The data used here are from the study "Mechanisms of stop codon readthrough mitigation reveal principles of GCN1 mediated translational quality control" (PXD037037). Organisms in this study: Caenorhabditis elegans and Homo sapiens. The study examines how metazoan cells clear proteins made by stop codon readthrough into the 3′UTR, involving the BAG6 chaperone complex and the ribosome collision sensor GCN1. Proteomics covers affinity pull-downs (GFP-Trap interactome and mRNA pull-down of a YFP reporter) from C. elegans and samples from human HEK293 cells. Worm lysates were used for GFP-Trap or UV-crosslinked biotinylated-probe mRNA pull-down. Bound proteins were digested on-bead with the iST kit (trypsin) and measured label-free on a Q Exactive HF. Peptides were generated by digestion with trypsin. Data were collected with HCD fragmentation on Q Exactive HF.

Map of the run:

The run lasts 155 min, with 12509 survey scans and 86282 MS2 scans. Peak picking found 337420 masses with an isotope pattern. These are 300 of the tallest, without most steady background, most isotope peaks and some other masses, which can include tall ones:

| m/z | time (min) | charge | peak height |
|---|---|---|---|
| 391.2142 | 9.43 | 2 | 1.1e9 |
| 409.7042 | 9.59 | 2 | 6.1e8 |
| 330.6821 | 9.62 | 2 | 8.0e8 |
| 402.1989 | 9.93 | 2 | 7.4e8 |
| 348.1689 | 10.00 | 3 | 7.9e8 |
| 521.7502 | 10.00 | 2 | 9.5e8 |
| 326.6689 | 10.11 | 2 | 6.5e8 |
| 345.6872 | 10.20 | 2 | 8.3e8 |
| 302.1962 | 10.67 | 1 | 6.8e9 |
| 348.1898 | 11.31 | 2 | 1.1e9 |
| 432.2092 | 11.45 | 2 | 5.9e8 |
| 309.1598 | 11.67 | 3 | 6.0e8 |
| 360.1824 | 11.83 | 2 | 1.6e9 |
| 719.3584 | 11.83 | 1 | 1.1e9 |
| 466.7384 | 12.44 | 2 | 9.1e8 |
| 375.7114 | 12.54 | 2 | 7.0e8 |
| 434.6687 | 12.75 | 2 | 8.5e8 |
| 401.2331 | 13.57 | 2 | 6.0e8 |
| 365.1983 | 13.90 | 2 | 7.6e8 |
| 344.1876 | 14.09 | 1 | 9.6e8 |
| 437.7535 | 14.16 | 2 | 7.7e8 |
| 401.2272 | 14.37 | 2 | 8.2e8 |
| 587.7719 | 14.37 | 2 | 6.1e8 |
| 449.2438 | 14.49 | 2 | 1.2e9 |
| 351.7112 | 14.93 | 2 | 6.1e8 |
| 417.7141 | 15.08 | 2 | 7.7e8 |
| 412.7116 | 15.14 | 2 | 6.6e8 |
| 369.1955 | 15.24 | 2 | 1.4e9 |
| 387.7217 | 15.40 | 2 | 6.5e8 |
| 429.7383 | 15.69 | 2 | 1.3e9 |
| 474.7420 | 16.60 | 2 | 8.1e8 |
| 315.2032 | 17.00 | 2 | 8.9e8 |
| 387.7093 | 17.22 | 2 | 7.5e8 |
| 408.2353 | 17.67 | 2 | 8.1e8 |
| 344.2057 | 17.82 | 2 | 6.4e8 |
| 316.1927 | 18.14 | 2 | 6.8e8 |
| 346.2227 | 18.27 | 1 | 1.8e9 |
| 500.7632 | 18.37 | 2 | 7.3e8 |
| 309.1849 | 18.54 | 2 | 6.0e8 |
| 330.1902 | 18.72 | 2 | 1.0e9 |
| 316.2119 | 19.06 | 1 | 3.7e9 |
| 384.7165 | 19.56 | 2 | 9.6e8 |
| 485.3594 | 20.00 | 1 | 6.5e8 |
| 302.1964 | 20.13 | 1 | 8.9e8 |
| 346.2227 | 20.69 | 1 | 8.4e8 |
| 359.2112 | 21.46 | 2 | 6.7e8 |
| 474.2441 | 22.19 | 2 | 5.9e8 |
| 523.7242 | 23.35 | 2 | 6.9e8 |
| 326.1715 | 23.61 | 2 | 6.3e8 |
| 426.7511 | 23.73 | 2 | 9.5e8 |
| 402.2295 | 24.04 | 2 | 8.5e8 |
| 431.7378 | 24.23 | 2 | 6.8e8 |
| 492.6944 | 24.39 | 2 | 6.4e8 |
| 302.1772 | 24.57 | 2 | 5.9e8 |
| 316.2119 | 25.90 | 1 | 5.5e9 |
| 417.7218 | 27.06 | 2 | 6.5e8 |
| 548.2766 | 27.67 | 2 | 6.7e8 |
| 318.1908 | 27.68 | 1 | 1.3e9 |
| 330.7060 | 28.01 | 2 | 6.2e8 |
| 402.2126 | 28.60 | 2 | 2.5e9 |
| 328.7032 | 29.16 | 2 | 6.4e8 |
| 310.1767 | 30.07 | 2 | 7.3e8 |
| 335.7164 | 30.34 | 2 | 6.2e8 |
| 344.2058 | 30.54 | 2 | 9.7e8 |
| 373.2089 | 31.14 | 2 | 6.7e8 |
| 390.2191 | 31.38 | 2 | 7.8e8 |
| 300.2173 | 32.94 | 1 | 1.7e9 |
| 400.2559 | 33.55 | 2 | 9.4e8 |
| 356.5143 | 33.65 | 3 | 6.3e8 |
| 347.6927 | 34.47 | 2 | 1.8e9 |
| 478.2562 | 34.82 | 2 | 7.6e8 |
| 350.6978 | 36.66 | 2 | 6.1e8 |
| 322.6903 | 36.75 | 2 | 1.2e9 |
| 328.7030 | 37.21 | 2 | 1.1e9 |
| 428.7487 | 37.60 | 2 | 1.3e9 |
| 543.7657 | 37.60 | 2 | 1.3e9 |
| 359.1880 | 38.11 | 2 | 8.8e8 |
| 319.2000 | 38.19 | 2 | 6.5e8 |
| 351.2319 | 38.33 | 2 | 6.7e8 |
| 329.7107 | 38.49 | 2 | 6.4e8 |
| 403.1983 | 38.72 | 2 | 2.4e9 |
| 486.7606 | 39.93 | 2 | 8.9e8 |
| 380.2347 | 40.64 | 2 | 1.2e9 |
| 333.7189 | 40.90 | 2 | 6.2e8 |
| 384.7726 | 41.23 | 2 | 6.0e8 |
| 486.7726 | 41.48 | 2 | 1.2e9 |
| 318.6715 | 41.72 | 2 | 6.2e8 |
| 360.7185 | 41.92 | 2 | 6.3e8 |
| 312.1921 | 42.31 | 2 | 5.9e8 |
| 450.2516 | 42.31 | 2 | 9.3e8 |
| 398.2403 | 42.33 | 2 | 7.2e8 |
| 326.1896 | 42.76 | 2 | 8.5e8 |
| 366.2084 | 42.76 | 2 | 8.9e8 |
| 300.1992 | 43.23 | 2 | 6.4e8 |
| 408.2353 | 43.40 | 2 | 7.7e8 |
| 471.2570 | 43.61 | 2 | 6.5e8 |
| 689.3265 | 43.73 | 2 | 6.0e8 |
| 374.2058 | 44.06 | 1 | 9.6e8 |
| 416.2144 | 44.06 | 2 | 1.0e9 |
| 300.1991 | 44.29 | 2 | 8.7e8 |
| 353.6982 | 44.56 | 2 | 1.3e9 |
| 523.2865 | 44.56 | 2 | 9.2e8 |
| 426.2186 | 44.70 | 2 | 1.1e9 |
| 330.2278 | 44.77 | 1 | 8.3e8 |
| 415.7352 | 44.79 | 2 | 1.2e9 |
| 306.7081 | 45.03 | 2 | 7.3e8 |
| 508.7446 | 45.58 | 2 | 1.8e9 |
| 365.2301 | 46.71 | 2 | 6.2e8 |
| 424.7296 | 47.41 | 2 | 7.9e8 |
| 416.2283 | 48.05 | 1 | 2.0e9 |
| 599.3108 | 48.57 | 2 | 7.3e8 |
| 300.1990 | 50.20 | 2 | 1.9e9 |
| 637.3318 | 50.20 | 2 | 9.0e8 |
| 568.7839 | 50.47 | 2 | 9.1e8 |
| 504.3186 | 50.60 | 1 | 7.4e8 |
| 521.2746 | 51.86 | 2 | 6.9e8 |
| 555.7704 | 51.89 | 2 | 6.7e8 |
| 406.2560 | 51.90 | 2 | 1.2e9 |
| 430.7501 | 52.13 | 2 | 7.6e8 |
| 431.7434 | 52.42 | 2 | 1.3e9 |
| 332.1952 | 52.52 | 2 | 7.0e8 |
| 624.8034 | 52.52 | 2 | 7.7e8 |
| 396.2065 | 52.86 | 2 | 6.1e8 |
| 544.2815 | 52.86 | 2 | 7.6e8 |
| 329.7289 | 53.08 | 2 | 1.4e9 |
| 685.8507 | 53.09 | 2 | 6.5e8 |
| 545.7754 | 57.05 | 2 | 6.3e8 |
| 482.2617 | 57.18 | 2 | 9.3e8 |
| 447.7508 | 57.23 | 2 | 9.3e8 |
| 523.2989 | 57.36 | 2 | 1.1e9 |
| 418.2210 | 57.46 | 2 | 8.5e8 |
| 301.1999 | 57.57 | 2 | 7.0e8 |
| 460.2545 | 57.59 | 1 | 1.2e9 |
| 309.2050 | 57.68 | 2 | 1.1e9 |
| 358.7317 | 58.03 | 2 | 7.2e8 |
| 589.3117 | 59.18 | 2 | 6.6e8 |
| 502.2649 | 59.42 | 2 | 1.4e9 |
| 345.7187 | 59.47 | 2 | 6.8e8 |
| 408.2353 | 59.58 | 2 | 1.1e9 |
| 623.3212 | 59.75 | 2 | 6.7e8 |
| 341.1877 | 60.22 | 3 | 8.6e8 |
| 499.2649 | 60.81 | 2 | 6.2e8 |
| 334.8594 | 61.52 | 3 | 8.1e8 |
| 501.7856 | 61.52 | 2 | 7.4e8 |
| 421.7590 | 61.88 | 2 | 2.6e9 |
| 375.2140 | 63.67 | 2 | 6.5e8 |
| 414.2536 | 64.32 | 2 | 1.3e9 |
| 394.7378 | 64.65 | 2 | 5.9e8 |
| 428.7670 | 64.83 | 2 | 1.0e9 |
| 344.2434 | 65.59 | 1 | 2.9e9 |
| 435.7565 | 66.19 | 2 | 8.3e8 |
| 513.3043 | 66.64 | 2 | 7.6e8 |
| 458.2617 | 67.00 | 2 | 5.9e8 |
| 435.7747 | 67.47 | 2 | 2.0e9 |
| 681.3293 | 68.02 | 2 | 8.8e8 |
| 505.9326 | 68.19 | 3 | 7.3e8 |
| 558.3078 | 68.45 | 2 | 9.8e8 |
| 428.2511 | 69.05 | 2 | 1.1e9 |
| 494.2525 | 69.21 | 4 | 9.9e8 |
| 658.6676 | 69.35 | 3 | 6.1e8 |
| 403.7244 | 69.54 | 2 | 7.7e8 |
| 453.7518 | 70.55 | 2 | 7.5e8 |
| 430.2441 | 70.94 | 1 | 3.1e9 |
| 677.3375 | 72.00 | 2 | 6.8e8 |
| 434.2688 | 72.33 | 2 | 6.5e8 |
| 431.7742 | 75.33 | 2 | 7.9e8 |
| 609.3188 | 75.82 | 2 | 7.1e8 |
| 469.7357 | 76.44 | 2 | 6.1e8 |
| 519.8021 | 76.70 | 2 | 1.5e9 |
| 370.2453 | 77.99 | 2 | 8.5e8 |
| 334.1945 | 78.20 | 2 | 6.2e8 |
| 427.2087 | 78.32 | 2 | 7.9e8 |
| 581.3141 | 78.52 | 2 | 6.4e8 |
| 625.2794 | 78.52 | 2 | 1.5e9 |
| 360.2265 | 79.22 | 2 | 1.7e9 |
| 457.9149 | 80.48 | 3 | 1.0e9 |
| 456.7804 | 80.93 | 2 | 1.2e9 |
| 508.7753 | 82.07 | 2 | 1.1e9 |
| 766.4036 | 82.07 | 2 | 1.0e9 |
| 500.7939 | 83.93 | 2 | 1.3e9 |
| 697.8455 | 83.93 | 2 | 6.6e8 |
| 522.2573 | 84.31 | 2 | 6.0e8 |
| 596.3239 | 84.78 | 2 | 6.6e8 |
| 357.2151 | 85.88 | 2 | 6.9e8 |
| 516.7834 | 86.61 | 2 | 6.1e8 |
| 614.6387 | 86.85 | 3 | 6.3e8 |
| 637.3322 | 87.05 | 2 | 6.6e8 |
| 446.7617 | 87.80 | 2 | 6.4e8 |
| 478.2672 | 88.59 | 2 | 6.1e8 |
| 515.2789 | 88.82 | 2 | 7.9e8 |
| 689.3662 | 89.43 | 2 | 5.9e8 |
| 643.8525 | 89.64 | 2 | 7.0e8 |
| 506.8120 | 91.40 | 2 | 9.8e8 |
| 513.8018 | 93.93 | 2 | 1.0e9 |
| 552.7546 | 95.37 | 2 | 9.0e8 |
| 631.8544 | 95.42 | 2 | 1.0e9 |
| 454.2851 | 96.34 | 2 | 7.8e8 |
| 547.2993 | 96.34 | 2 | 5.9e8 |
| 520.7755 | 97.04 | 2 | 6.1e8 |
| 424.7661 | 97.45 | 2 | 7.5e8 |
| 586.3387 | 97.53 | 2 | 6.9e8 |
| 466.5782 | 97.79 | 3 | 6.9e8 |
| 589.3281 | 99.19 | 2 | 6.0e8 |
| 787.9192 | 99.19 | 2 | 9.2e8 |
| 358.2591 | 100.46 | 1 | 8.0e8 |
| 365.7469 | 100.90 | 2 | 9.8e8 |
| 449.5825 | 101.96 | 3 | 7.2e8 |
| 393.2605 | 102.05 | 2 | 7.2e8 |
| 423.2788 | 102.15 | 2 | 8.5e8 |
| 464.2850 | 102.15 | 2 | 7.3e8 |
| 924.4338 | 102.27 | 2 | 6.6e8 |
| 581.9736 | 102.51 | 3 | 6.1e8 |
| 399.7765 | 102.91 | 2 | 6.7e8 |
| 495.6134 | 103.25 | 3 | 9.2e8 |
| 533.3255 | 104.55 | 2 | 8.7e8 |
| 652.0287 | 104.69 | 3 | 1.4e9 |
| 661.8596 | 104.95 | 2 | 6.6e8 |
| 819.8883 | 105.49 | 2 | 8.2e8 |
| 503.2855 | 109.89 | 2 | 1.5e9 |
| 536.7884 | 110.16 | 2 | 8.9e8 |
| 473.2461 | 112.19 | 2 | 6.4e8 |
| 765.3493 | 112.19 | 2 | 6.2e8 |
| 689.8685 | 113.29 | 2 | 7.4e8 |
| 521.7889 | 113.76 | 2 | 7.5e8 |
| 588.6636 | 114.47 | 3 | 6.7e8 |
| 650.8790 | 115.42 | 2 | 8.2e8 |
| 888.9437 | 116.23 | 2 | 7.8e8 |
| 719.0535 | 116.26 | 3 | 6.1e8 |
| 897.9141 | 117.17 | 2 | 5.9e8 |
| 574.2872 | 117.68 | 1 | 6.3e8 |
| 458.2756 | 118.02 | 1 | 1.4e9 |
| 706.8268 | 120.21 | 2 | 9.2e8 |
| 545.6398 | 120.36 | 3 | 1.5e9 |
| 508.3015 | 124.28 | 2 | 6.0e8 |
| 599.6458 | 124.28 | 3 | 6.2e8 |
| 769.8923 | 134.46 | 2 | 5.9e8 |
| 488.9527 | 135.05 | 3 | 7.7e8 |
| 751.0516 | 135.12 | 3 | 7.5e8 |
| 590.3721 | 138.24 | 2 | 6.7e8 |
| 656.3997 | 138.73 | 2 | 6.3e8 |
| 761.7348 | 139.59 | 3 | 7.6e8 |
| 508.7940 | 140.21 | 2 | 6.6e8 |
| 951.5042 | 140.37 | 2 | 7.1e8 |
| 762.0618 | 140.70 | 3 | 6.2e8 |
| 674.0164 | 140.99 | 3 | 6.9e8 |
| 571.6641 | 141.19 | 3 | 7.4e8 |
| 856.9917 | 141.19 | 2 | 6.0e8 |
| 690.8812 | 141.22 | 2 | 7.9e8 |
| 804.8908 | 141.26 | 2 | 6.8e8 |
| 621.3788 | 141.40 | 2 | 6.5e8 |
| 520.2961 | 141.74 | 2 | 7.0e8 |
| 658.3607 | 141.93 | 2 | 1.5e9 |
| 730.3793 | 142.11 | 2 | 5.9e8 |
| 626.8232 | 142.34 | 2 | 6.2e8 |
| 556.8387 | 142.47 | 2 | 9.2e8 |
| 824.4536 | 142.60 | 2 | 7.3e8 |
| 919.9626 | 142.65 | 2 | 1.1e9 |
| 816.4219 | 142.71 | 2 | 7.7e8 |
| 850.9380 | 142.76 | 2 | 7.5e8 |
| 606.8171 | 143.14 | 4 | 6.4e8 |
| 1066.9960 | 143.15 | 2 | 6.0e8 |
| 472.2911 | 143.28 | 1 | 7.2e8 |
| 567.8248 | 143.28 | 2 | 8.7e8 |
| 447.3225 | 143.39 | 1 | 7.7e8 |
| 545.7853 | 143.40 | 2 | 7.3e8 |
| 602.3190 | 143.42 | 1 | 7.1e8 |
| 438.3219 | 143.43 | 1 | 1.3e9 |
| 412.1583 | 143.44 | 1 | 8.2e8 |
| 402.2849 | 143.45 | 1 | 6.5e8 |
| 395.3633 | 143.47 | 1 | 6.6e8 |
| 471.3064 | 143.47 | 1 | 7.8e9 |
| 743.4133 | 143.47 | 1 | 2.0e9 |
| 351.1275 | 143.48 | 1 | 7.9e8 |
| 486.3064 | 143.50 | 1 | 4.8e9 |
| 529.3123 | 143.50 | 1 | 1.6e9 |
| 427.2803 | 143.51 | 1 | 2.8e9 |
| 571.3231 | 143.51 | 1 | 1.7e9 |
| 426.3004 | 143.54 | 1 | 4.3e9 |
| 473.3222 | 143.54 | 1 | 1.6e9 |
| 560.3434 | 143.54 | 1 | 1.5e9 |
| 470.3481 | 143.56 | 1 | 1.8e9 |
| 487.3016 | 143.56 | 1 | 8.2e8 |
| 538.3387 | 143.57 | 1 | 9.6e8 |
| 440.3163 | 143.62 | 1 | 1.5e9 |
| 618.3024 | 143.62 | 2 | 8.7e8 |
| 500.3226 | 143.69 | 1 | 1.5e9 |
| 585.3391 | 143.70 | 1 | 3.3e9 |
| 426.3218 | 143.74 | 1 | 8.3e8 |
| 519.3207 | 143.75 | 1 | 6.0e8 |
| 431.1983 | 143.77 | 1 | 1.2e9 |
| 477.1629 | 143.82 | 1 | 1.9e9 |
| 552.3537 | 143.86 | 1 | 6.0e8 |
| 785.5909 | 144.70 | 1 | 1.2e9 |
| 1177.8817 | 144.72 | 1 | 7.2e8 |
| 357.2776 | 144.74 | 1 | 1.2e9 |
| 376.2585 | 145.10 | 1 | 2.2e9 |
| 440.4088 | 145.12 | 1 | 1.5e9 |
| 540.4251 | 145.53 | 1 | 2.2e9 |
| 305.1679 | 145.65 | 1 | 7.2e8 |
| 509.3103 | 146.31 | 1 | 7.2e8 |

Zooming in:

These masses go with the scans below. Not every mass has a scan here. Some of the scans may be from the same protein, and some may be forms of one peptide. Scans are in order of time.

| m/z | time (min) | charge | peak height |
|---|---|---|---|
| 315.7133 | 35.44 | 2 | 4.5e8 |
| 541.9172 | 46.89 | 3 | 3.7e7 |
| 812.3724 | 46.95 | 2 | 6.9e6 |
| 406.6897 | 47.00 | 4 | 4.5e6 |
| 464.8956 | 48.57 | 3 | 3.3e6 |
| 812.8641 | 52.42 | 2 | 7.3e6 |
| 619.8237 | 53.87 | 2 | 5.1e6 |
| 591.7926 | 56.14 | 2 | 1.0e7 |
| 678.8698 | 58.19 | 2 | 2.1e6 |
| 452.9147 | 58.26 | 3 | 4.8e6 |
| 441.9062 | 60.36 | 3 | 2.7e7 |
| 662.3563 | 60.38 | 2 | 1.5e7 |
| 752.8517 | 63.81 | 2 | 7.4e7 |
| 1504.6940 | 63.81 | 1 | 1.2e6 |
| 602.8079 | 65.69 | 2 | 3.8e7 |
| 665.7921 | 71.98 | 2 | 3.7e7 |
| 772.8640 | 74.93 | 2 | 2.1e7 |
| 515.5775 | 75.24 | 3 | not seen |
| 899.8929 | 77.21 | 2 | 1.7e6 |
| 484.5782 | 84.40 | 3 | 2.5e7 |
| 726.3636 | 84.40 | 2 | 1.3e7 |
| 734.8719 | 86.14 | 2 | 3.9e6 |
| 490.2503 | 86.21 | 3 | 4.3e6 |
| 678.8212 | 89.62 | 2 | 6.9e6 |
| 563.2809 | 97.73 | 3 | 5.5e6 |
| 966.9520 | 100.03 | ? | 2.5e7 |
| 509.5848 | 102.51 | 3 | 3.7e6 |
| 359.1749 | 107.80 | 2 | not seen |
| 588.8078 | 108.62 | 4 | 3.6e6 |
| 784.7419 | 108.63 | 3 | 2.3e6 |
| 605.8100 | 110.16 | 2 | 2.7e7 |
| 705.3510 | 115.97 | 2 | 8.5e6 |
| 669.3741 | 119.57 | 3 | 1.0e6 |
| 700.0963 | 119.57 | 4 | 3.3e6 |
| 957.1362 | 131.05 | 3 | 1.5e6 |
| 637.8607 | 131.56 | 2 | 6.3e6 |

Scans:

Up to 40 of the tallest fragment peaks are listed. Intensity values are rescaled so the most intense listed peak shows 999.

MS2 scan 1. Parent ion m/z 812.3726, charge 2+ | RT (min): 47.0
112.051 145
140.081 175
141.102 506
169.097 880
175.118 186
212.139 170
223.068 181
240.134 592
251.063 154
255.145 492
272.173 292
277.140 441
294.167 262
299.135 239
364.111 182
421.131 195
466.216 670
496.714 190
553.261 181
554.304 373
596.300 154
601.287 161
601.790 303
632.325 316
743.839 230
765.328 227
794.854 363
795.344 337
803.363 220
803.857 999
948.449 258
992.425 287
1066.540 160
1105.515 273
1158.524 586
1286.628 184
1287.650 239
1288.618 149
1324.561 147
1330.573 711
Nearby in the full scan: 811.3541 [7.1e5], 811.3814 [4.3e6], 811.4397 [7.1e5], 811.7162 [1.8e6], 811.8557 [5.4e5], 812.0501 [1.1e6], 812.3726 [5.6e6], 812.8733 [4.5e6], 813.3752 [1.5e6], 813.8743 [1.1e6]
Putative peptide: HRGDYYAEISC(+57.02)PR (99%)
Identified fragments:
mz,ion
175.12,y1
255.15,y2-NH3
272.17,y2
277.14,b2-NH3
294.17,b2
466.22,b4
496.71,b8++
553.26,b9++
632.33,y5
743.84,y12++
803.36,parent-H2O++
803.86,parent-NH3++
992.43,b8
1105.52,b9
1158.52,y9
1330.57,y11

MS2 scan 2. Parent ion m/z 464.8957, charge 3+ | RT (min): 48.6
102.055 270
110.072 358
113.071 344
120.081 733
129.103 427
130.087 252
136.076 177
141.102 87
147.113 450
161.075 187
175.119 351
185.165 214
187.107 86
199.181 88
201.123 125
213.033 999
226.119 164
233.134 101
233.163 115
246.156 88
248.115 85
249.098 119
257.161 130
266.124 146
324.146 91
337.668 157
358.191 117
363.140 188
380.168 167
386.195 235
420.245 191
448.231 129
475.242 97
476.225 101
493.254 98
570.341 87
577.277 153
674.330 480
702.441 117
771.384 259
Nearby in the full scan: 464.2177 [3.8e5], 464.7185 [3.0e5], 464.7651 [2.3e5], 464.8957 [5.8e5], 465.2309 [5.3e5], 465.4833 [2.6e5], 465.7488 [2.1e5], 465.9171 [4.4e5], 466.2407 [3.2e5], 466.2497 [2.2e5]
Putative peptide: QHNIEPPLC(+57.02)ER (99%)
Identified fragments:
mz,ion
102.06,imm. E
110.07,imm. H
175.12,y1
248.12,b2-H2O
249.10,b2-NH3
266.12,b2
337.67,y5++
363.14,b3-NH3
380.17,b3
386.20,y6++
475.24,b4-H2O
476.23,b4-NH3
493.25,b4
577.28,y4
674.33,y5
771.38,y6

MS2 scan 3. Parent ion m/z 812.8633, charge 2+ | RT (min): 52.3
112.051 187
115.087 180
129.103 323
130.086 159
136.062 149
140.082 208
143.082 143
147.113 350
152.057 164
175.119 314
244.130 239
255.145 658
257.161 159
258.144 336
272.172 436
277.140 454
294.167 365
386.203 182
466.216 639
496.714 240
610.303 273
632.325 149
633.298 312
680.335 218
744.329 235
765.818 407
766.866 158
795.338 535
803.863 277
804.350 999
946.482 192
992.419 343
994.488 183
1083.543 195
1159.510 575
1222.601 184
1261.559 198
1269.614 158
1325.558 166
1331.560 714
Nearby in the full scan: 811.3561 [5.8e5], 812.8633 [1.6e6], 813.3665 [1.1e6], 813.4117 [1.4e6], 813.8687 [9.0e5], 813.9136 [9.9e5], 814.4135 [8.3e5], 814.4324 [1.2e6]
Putative peptide: no peptide assigned

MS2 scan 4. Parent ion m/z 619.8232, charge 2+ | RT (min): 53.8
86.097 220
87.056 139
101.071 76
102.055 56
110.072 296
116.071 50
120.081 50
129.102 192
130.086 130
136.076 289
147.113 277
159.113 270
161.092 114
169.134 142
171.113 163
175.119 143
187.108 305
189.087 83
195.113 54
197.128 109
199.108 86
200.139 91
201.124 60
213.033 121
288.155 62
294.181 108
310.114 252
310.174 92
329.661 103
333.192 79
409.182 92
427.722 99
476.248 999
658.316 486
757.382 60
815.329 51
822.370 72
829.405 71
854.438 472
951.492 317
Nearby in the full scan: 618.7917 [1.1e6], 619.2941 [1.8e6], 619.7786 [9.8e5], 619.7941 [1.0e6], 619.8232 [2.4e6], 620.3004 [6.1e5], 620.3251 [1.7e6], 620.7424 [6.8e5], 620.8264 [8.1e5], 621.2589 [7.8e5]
Putative peptide: SVTPPVPEQER (99%)
Identified fragments:
mz,ion
101.07,imm. Q
102.06,imm. E
159.11,a2
169.13,int. PV-CO
171.11,int. TP-CO
175.12,y1
187.11,b2
195.11,int. PP
197.13,int. PV
199.11,int. TP
201.12,int. VT
288.16,b3
294.18,int. PPV
329.66,y5++
427.72,y7++
476.25,y8++
658.32,y5
757.38,y6
854.44,y7
951.49,y8

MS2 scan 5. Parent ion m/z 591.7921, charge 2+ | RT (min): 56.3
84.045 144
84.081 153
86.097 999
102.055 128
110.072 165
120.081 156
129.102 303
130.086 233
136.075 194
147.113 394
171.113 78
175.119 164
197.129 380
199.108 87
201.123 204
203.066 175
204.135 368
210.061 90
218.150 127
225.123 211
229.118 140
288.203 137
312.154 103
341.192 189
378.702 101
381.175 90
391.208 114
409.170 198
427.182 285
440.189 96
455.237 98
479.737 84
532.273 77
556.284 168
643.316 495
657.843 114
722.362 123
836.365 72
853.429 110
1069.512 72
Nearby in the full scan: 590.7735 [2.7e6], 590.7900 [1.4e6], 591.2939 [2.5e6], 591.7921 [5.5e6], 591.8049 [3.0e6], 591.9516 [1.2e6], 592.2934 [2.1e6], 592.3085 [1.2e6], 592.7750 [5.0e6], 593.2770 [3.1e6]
Putative peptide: (-17.03)-QLSDLSTNHGK (99%)
Identified fragments:
mz,ion
84.05,a1
84.08,imm. K-NH3
86.10,imm. L/I
110.07,imm. H
129.10,y1-H2O
130.09,y1-NH3
147.11,y1
197.13,a2
201.12,int. LS
203.07,int. SD
204.14,y2
225.12,b2
229.12,int. DL
312.15,b3
341.19,y3
378.70,y7++
409.17,b4-H2O
427.18,b4
440.19,int. STNH
455.24,y4
479.74,y9++
556.28,y5
643.32,y6

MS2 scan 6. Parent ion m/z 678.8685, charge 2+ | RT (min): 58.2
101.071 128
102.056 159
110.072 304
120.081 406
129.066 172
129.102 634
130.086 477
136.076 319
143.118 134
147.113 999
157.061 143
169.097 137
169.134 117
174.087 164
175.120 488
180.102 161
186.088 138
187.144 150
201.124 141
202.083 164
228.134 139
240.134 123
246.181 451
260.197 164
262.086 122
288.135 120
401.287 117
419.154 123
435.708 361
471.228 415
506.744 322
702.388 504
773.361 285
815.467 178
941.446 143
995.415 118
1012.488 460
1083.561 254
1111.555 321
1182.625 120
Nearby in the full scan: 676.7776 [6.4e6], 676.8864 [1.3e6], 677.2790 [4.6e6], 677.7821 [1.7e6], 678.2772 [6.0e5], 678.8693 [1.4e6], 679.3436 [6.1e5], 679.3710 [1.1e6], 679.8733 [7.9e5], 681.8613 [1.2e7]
Putative peptide: FRGEPDAPAAVVK (98%)
Identified fragments:
mz,ion
102.06,imm. E
120.08,imm. F
129.10,y1-H2O
130.09,y1-NH3
147.11,y1
169.10,int. AP
240.13,int. APA
246.18,y2
435.71,b8++
471.23,b9++
506.74,b10++
773.36,b7
941.45,b9
1012.49,b10
1083.56,a11
1111.56,b11

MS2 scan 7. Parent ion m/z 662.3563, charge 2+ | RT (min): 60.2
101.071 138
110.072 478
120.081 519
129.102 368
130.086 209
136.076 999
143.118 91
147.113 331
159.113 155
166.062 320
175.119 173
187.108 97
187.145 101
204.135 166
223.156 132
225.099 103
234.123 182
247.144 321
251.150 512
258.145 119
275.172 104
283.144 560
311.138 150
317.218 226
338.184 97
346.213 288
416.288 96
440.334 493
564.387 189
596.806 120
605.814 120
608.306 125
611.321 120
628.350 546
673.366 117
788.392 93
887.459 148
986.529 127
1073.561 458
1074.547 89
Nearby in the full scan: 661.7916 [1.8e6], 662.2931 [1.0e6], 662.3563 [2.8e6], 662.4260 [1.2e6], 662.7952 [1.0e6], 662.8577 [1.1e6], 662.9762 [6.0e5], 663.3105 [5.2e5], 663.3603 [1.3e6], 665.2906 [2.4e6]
Putative peptide: IHSVVDEVGVNR (99%)
Identified fragments:
mz,ion
110.07,imm. H
175.12,y1
223.16,a2
251.15,b2
338.18,b3
596.81,y11-H2O++
605.81,y11++
673.37,y6
788.39,y7
887.46,y8
986.53,y9
1073.56,y10

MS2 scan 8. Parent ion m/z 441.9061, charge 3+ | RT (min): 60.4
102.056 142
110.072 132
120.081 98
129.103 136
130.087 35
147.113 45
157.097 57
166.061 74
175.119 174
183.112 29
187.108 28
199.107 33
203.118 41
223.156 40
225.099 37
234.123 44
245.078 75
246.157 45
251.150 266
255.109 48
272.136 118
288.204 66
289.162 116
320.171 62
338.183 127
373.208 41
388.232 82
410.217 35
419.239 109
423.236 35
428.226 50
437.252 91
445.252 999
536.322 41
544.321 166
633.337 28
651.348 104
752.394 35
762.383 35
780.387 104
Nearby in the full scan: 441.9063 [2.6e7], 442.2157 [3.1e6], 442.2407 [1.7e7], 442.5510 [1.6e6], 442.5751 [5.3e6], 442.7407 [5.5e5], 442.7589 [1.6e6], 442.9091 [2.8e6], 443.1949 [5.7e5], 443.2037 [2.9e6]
The same neutral mass as scan 7, in a different charge state and at about the same time. Shared peaks include scan 7's b2, b3 and y1.
Putative peptide: IHSVVDEVGVNR (99%)
Identified fragments:
mz,ion
102.06,imm. E
110.07,imm. H
129.10,int. VG-CO
157.10,int. VG
175.12,y1
187.11,int. SV
223.16,a2
225.10,int. HS
245.08,int. DE
251.15,b2
272.14,y2-NH3
289.16,y2
320.17,b3-H2O
338.18,b3
388.23,y3
419.24,b4-H2O
423.24,int. HSVV
428.23,y4-NH3
437.25,b4
445.25,y4
536.32,b5
544.32,y5
633.34,b6-H2O
651.35,b6
752.39,a7
762.38,b7-H2O
780.39,b7

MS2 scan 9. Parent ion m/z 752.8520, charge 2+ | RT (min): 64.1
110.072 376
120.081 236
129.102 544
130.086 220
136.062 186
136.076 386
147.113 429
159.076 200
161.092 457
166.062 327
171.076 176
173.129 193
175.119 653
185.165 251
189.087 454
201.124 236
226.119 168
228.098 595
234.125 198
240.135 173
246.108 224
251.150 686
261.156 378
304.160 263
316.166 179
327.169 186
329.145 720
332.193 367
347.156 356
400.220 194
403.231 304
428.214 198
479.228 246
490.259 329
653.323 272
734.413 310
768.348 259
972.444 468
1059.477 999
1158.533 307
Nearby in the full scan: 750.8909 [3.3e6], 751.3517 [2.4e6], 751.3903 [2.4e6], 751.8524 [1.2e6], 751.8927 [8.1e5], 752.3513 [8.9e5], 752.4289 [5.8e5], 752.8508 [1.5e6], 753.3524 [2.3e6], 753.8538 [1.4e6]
Putative peptide: TSGTVSGFDYSAANK (99%)
Identified fragments:
mz,ion
120.08,imm. F
129.10,y1-H2O
130.09,y1-NH3
136.08,imm. Y
147.11,y1
159.08,int. GT
161.09,a2
171.08,b2-H2O
173.13,int. TV-CO
189.09,b2
201.12,int. TV
228.10,b3-H2O
246.11,b3
261.16,y2
329.15,b4-H2O
332.19,y3
347.16,b4
403.23,y4
428.21,b5-H2O
490.26,y5
653.32,y6
768.35,y7
972.44,y9
1059.48,y10
1158.53,y11

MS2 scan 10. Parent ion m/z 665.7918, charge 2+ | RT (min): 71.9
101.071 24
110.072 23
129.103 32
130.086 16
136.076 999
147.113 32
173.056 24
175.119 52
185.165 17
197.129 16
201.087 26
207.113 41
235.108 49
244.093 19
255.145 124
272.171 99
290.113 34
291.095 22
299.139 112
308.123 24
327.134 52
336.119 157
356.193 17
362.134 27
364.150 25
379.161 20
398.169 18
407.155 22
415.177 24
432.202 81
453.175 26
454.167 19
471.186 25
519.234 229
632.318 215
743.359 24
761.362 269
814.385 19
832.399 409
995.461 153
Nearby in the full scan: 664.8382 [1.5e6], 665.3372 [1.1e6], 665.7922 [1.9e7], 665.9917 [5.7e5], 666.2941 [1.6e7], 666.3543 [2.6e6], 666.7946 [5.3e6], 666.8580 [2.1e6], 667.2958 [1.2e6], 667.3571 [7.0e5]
Compared with scan 1, this peptide measures about 293.16 Da lighter. Shared peaks include scan 1's y1, y2 and y5. Moved by the same mass: scan 1's b4 to 173.06 (b2 here).
Putative peptide: GDYYAEISC(+57.02)PR (99%)
Identified fragments:
mz,ion
136.08,imm. Y
173.06,b2
175.12,y1
201.09,int. AE
207.11,int. YA-CO
235.11,int. YA
255.15,y2-NH3
272.17,y2
299.14,int. YY-CO
308.12,a3
327.13,int. YY
336.12,b3
364.15,int. YAE
398.17,int. YYA
415.18,y3-NH3
432.20,y3
519.23,y4
632.32,y5
761.36,y6
814.39,y7-H2O
832.40,y7
995.46,y8

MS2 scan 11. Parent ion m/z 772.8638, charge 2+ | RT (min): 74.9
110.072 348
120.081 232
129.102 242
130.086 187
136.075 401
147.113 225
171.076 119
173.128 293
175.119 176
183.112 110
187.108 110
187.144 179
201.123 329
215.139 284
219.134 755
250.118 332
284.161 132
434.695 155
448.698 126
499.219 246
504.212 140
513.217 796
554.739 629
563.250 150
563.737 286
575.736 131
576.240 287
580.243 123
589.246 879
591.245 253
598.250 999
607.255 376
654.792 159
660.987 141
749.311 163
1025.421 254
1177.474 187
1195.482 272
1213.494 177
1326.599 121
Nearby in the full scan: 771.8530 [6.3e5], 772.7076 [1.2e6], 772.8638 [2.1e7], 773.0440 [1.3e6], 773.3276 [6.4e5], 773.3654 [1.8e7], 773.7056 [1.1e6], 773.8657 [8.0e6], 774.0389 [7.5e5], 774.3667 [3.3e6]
Putative peptide: VGC(+57.02)HHGTFETSLTV (99%)
Identified fragments:
mz,ion
110.07,imm. H
120.08,imm. F
129.10,a2
187.14,int. LT-CO
201.12,y2-H2O
215.14,int. LT
219.13,y2
448.70,b8++
504.21,b9-H2O++
513.22,b9++
554.74,b10-H2O++
563.25,a5
563.74,b10++
591.25,b5
598.25,b11-H2O++
607.26,b11++
654.79,b12-H2O++
749.31,b7
1025.42,b9
1195.48,b11-H2O
1213.49,b11
1326.60,b12

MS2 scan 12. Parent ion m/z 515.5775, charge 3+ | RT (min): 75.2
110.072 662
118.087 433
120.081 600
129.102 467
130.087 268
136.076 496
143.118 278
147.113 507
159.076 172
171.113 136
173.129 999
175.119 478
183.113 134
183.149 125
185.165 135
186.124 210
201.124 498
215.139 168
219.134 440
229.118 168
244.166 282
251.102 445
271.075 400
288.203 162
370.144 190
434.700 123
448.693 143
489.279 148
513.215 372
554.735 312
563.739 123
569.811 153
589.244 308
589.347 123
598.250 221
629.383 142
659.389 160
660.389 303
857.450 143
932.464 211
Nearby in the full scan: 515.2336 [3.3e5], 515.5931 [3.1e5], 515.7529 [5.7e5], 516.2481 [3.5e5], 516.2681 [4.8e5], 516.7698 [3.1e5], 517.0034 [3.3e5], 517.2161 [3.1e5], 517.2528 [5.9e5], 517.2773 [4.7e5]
The same neutral mass as scan 11, in a different charge state and at about the same time. The peaks in common include scan 11's b8++, b9++, b10++ and y2.
Putative peptide: VGC(+57.02)HHGTFETSLTV (90%)
Identified fragments:
mz,ion
110.07,imm. H
118.09,y1
120.08,imm. F
129.10,a2
201.12,y2-H2O
219.13,y2
448.69,b8++
513.22,b9++
554.74,b10-H2O++
563.74,b10++
598.25,b11-H2O++

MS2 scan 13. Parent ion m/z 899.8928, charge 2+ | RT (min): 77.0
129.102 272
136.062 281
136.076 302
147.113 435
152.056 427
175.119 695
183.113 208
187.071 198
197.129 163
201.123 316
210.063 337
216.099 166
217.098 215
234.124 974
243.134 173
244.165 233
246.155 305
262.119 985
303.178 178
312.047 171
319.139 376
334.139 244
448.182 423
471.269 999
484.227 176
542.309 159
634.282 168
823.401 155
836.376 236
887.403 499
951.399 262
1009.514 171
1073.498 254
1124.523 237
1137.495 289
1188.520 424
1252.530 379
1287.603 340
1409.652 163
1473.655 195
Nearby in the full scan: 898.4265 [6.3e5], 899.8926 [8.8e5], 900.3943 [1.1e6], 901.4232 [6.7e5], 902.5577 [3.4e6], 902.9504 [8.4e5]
Putative peptide: NFGEVDSVDM(+15.99)M(+15.99)APGAAR (99%)
Identified fragments:
mz,ion
175.12,y1
187.07,int. GE
234.12,a2
246.16,y2
262.12,b2
319.14,b3
334.14,int. FGE
448.18,b4
471.27,y5
542.31,y6
836.38,y8
887.40,y9-CH4SO
951.40,y9
1073.50,y11-CH4SO
1137.50,y11
1252.53,y12
1287.60,y13-CH4SO
1473.66,y15-CH4SO

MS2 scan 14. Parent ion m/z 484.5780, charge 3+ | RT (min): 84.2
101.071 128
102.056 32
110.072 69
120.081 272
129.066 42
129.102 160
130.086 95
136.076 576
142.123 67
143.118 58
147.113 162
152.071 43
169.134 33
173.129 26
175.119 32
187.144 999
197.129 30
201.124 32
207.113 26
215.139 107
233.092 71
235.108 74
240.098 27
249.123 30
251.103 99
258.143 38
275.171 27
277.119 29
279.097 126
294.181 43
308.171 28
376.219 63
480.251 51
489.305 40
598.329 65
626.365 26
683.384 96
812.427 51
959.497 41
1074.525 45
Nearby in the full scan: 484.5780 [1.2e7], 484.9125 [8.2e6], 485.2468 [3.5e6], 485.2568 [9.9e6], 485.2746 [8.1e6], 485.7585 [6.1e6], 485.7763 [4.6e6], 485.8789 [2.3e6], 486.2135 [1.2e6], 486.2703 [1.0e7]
Putative peptide: TIYDFEGHLTQK (99%)
Identified fragments:
mz,ion
101.07,imm. Q
102.06,imm. E
110.07,imm. H
120.08,imm. F
129.10,y1-H2O
130.09,y1-NH3
136.08,imm. Y
147.11,y1
187.14,a2
197.13,b2-H2O
215.14,b2
249.12,int. FE-CO
251.10,int. YD-CO
258.14,y2-NH3
275.17,y2
277.12,int. FE
279.10,int. YD
308.17,int. GHL
376.22,y3
480.25,y8++
489.31,y4
626.37,y5
683.38,y6
812.43,y7
959.50,y8
1074.53,y9

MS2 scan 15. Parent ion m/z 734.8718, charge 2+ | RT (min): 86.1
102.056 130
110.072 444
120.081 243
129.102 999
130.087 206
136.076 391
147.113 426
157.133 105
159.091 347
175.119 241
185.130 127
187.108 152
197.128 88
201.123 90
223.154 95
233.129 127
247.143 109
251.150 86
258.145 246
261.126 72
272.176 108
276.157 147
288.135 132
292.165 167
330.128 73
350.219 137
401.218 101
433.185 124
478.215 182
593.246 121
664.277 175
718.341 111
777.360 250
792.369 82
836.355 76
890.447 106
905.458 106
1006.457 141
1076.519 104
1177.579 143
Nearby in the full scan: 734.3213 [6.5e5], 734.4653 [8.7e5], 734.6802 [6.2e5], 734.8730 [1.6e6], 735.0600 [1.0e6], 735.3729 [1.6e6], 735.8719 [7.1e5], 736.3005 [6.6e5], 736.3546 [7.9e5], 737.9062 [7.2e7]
Putative peptide: KYTWILADSDEK (99%)
Identified fragments:
mz,ion
102.06,imm. E
129.10,y1-H2O
130.09,y1-NH3
136.08,imm. Y
147.11,y1
157.13,int. LA-CO
159.09,imm. W
185.13,int. LA
258.15,y2-H2O
276.16,y2
288.14,int. TW
292.17,b2
401.22,int. TWI
478.22,y4
593.25,y5
664.28,y6
777.36,y7
890.45,y8
1076.52,y9
1177.58,y10

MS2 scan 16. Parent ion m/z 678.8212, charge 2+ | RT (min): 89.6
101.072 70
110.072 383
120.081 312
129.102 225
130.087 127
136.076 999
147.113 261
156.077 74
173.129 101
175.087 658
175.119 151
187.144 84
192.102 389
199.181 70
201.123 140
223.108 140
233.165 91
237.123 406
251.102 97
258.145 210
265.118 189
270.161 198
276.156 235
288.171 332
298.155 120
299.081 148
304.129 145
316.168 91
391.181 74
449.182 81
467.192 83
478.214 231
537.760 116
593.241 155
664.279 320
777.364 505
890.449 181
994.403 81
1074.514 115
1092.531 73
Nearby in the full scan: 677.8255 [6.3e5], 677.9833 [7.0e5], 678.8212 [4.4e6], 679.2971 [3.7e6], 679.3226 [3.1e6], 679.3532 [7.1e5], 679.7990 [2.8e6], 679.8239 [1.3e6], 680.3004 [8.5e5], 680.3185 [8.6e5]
Relative to scan 15, this peptide measures about 112.10 Da lighter. The peaks in common include scan 15's y1, y2, y4, y5, y6, y7 and y8.
Putative peptide: YTW(+15.99)ILADSDEK (90%)
Identified fragments:
mz,ion
129.10,y1-H2O
130.09,y1-NH3
136.08,imm. Y
147.11,y1
237.12,a2
258.15,y2-H2O
265.12,b2
276.16,y2
288.17,int. W(+15.99)I-CO
304.13,int. TW(+15.99)
316.17,int. W(+15.99)I
391.18,y3
449.18,b3-H2O
467.19,b3
478.21,y4
537.76,y9-H2O++
593.24,y5
664.28,y6
777.36,y7
890.45,y8
1074.51,y9-H2O
1092.53,y9

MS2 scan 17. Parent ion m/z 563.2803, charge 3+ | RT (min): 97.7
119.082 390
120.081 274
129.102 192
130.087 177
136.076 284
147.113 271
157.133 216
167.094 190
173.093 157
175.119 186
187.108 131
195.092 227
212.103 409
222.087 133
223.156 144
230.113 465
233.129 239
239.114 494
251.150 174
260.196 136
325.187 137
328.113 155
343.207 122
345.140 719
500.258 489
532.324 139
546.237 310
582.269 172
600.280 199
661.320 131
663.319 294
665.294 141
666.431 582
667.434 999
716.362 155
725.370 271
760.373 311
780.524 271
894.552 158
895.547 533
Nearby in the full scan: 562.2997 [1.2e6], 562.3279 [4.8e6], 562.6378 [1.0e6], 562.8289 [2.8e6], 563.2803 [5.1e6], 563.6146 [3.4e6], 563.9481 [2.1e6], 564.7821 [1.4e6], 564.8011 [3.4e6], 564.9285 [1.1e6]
Putative peptide: HIDFSLQSPYGGGRPG (90%)
Identified fragments:
mz,ion
120.08,imm. F
136.08,imm. Y
173.09,y2
223.16,a2
251.15,b2
500.26,y6
582.27,b5-H2O
600.28,b5
663.32,y7
760.37,y8

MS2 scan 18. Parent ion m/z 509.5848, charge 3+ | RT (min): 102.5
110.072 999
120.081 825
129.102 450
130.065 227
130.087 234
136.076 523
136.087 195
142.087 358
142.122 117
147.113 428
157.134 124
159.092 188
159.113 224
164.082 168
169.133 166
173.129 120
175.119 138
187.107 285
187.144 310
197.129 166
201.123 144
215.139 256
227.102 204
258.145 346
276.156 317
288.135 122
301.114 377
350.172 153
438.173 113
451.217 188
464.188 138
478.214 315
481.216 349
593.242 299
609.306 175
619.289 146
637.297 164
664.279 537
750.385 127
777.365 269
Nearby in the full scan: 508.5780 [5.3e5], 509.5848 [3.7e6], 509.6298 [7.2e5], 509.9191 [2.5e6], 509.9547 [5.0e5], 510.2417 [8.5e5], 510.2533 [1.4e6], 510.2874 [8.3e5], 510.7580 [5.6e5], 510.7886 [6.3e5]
Relative to scan 15, this peptide measures about 58.00 Da heavier. Shared peaks include that scan's y1, y2, y4, y5, y6 and y7. Shifted by that mass: that scan's b2 to 350.17.
Putative peptide: K(+58.01)YTWILADSDEK (75%)
Identified fragments:
mz,ion
129.10,y1-H2O
130.09,y1-NH3
136.08,imm. Y
147.11,y1
159.09,imm. W
159.11,a1
258.15,y2-H2O
276.16,y2
288.14,int. TW
350.17,b2
451.22,b3
478.21,y4
593.24,y5
609.31,a4
619.29,b4-H2O
637.30,b4
664.28,y6
750.39,b5
777.37,y7

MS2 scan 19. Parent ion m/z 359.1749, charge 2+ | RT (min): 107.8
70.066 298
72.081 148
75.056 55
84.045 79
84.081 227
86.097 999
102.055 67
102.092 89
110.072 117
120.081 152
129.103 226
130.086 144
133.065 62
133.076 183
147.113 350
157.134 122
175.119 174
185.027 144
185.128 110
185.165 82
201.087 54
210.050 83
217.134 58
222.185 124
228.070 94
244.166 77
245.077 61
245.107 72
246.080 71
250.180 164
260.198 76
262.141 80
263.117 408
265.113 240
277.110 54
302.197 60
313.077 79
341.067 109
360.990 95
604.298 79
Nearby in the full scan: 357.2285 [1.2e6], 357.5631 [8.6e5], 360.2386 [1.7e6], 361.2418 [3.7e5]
Putative peptide: SPEAGEK (30%)
Identified fragments:
mz,ion
70.07,imm. P
84.05,imm. E-H2O
84.08,imm. K-NH3
102.06,imm. E
129.10,y1-H2O
130.09,y1-NH3
147.11,y1

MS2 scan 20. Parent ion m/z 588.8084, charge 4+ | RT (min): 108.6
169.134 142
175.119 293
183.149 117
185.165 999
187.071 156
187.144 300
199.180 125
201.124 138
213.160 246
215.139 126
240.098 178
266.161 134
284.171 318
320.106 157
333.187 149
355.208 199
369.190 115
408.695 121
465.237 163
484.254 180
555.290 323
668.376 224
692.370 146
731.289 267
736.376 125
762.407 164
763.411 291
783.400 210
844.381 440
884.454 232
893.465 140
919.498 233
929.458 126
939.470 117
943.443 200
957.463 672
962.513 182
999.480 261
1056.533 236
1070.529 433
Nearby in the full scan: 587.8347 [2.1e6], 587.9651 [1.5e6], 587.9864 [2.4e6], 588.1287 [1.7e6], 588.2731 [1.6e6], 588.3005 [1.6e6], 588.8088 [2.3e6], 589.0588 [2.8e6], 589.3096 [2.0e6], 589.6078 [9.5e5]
Putative peptide: LVGEGERSDLLLADTDLAEAHK (99%)
Identified fragments:
mz,ion
185.17,a2
187.07,int. GE
213.16,b2
266.16,y2-H2O
284.17,y2
355.21,y3
484.25,y4
555.29,y5
668.38,y6
783.40,y7
884.45,y8
943.44,b9
999.48,y9
1056.53,b10
1070.53,y10

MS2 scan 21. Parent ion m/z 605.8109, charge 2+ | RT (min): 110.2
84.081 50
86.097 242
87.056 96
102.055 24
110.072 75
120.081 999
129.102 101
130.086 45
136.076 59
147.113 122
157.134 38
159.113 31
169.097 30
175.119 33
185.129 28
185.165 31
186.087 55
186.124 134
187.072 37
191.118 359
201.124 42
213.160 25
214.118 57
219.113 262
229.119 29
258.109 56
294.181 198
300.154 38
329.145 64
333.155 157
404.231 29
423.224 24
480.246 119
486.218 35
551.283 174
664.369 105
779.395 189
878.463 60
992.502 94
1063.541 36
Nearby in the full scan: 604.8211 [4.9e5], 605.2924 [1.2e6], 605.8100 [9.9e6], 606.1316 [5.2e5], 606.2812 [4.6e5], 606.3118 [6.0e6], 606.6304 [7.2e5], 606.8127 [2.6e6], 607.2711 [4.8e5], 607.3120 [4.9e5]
Putative peptide: FANVDIAGEFK (99%)
Identified fragments:
mz,ion
84.08,imm. K-NH3
86.10,imm. L/I
87.06,imm. N
102.06,imm. E
120.08,imm. F
129.10,y1-H2O
130.09,y1-NH3
147.11,y1
157.13,int. IA-CO
185.13,int. IA
186.09,int. AN
186.12,int. NV-CO
187.07,int. GE
191.12,a2
201.12,int. DI-CO
214.12,int. NV
219.11,b2
229.12,int. DI
258.11,int. AGE
294.18,y2
300.15,int. DIA
329.15,int. NVD
333.16,b3
423.22,y3
480.25,y4
551.28,y5
664.37,y6
779.40,y7
878.46,y8
992.50,y9
1063.54,y10

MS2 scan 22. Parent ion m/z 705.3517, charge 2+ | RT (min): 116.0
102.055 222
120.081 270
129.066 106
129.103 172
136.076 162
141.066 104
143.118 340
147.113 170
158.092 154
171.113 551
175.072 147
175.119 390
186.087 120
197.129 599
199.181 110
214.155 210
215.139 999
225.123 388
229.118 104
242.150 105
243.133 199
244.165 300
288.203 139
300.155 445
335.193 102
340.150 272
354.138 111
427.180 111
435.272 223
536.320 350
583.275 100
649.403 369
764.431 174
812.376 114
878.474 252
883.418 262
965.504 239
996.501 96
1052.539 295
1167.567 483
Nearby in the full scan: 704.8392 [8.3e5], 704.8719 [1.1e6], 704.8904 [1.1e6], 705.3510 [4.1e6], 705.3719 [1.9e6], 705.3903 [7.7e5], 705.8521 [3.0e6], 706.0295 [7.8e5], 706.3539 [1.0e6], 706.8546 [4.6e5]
Putative peptide: ELDSSNDLTFLR (99%)
Identified fragments:
mz,ion
102.06,a1
120.08,imm. F
158.09,y1-NH3
175.07,int. SS
175.12,y1
215.14,a2
225.12,b2-H2O
229.12,int. LD
243.13,b2
288.20,y2
340.15,b3-H2O
427.18,b4-H2O
435.27,y3
536.32,y4
649.40,y5
764.43,y6
878.47,y7
965.50,y8
1052.54,y9
1167.57,y10
Further peaks fit a co-eluting peptide: GLELIASENFTSK [z=2] - y1 147.11, b2 171.11, b3 300.16, y3 335.19, y7 812.38, y8 883.42, y9 996.50

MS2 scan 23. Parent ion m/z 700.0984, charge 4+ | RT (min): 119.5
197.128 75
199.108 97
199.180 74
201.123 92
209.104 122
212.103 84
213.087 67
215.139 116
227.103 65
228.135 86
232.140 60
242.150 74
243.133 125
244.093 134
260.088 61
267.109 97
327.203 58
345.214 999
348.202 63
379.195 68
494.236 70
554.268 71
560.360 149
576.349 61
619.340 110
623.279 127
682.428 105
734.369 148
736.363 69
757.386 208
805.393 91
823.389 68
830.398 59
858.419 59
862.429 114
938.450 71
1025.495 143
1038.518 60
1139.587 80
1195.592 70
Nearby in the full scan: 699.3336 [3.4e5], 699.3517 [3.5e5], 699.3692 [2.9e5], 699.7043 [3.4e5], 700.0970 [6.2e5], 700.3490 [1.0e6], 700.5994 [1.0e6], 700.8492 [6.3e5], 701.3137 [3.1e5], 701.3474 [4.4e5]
Putative peptide: HENIELSVATHYAHGIYQDTETLR (99%)
Identified fragments:
mz,ion
267.11,b2
494.24,b4
619.34,y5
623.28,b5
734.37,y6
736.36,b6
805.39,b7-H2O
823.39,b7
830.40,b15++
862.43,y7
938.45,y16++
1025.50,y8
1195.59,y10

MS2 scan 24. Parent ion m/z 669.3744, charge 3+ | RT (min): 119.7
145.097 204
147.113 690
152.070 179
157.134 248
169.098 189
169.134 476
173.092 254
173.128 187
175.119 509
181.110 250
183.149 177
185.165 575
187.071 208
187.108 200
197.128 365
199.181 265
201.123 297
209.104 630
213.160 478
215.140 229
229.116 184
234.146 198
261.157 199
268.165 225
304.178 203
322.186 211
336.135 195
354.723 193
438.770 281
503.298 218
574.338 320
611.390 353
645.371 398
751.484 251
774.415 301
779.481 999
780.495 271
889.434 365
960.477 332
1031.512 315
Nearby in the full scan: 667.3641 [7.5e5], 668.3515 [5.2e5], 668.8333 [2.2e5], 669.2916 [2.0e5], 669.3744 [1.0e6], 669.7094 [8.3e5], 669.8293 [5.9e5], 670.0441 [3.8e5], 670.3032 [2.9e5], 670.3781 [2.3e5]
Putative peptide: LRDILPAPVAADEAASQIR (99%)
Identified fragments:
mz,ion
175.12,y1
268.17,int. APV
354.72,b6++
438.77,b8++
503.30,y4
574.34,y5
611.39,b5
645.37,y6
751.48,a7
774.42,y7
779.48,b7
889.43,y8
960.48,y9
1031.51,y10

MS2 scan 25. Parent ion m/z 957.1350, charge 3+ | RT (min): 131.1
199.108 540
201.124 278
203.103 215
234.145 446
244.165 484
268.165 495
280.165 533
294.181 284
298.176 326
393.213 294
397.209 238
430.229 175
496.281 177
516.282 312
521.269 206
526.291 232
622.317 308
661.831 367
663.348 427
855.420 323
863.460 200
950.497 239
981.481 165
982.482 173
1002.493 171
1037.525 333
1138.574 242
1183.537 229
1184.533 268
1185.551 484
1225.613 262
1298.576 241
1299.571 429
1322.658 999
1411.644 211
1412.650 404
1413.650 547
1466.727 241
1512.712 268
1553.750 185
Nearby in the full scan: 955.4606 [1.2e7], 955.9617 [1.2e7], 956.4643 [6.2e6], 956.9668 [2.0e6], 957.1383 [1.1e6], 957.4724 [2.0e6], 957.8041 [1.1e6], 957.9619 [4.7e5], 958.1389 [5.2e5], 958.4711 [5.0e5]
Putative peptide: EPLAQTSQFGGSLSGSPSTSSSIFGGGTPK (90%)
Identified fragments:
mz,ion
199.11,a2
201.12,int. SL
244.17,y2
393.21,b4-H2O
516.28,y6
521.27,b5-H2O
622.32,b6-H2O
661.83,y14++
663.35,y7
855.42,b8
863.46,y9
950.50,y10
1002.49,b9
1037.53,y11
1138.57,y12
1185.55,b12-H2O
1225.61,y13
1322.66,y14
1466.73,y16
1553.75,y17

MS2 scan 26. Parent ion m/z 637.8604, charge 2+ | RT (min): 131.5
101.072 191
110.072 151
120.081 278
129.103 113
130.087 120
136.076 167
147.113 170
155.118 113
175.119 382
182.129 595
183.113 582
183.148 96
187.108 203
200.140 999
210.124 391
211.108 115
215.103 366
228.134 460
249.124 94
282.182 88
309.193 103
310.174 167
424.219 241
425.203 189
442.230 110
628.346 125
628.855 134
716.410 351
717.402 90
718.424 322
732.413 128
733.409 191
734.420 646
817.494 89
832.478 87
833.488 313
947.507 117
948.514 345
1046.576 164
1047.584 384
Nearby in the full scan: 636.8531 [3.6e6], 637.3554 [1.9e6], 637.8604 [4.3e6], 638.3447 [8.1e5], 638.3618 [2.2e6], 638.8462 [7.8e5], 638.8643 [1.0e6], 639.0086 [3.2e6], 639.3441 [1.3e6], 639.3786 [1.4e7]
Putative peptide: QVVDVP(+15.99)SFIVR (70%)
Identified fragments:
mz,ion
101.07,a1
120.08,imm. F
175.12,y1
187.11,int. VD-CO
200.14,a2
210.12,b2-H2O
211.11,b2-NH3
215.10,int. VD
228.13,b2
309.19,b3-H2O
310.17,b3-NH3
424.22,b4-H2O
425.20,b4-NH3
442.23,b4
628.86,parent-H2O++
716.41,y6-H2O
734.42,y6
833.49,y7
948.51,y8
1047.58,y9

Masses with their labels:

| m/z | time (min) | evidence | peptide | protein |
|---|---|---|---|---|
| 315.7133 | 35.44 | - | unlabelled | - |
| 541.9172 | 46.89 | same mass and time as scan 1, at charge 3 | HRGDYYAEISC(+57.02)PR | stha-3 |
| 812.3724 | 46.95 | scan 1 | HRGDYYAEISC(+57.02)PR | stha-3 |
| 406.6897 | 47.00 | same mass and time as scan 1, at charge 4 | HRGDYYAEISC(+57.02)PR | stha-3 |
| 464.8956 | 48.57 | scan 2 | QHNIEPPLC(+57.02)ER | sup-46 |
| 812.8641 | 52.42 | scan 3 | unlabelled | - |
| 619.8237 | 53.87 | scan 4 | SVTPPVPEQER | pgap-1 |
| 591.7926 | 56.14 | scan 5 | (-17.03)-QLSDLSTNHGK | npp-9 |
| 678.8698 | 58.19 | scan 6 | FRGEPDAPAAVVK | mrpl-32 |
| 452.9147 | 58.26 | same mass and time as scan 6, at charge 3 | FRGEPDAPAAVVK | mrpl-32 |
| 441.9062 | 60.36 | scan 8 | IHSVVDEVGVNR | B0495.7 |
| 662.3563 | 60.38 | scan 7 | IHSVVDEVGVNR | B0495.7 |
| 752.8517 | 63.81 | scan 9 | TSGTVSGFDYSAANK | cyc-2.1 |
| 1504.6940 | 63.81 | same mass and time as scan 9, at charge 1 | TSGTVSGFDYSAANK | cyc-2.1 |
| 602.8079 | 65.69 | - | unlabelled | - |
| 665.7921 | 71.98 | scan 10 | GDYYAEISC(+57.02)PR | stha-3 |
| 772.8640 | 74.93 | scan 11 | VGC(+57.02)HHGTFETSLTV | stha-3 |
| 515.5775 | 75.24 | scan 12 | VGC(+57.02)HHGTFETSLTV | stha-3 |
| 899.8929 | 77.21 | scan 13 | NFGEVDSVDM(+15.99)M(+15.99)APGAAR | sup-46 |
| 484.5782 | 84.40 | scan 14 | TIYDFEGHLTQK | B0495.7 |
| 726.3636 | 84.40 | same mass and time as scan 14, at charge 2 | TIYDFEGHLTQK | B0495.7 |
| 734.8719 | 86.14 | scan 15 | KYTWILADSDEK | stha-3 |
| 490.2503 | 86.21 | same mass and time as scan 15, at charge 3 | KYTWILADSDEK | stha-3 |
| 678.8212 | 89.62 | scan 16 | YTW(+15.99)ILADSDEK | stha-3 |
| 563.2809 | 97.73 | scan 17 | HIDFSLQSPYGGGRPG | rps-9 |
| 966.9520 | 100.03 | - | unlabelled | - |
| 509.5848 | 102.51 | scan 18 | K(+58.01)YTWILADSDEK (uncertain) | stha-3, if the peptide is right |
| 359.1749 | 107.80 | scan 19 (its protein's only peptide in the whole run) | SPEAGEK (only a guess) | LMTK3, if the peptide is right (rests on one peptide) |
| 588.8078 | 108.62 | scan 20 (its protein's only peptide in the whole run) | LVGEGERSDLLLADTDLAEAHK | ubh-2 (rests on one peptide) |
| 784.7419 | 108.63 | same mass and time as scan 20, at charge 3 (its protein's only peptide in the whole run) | LVGEGERSDLLLADTDLAEAHK | ubh-2 (rests on one peptide) |
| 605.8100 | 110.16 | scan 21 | FANVDIAGEFK | npp-9 |
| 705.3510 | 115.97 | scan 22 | ELDSSNDLTFLR | dyrb-1 |
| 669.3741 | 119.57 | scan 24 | LRDILPAPVAADEAASQIR | T27F2.1 |
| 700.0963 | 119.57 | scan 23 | HENIELSVATHYAHGIYQDTETLR | B0495.7 |
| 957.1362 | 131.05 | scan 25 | EPLAQTSQFGGSLSGSPSTSSSIFGGGTPK | npp-9 |
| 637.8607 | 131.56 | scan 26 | QVVDVP(+15.99)SFIVR (uncertain) | rps-9, if the peptide is right |

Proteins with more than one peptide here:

- Scans 1, 10, 11, 12, 15 and 16: 5 peptides of Conserved secreted protein (stha-3, Q9XWS6). These scans cover residues 77-89, 95-106 and 152-165 of its 165 residues. Scan 18 may belong here too.
- Scans 2 and 13: 2 peptides of RRM domain-containing protein (sup-46, Q9XVS2). These scans cover residues 179-189 and 407-423 of its 454 residues.
- Scans 5, 21 and 25: 3 peptides of Nuclear Pore complex Protein (npp-9, Q86G90). These scans cover residues 61-71, 392-402 and 524-553 of its 884 residues.
- Scans 7, 8, 14 and 23: 3 peptides of Putative endoplasmic reticulum metallopeptidase 1-A (B0495.7, Q09216). These scans cover residues 113-124, 661-672 and 834-857 of its 895 residues.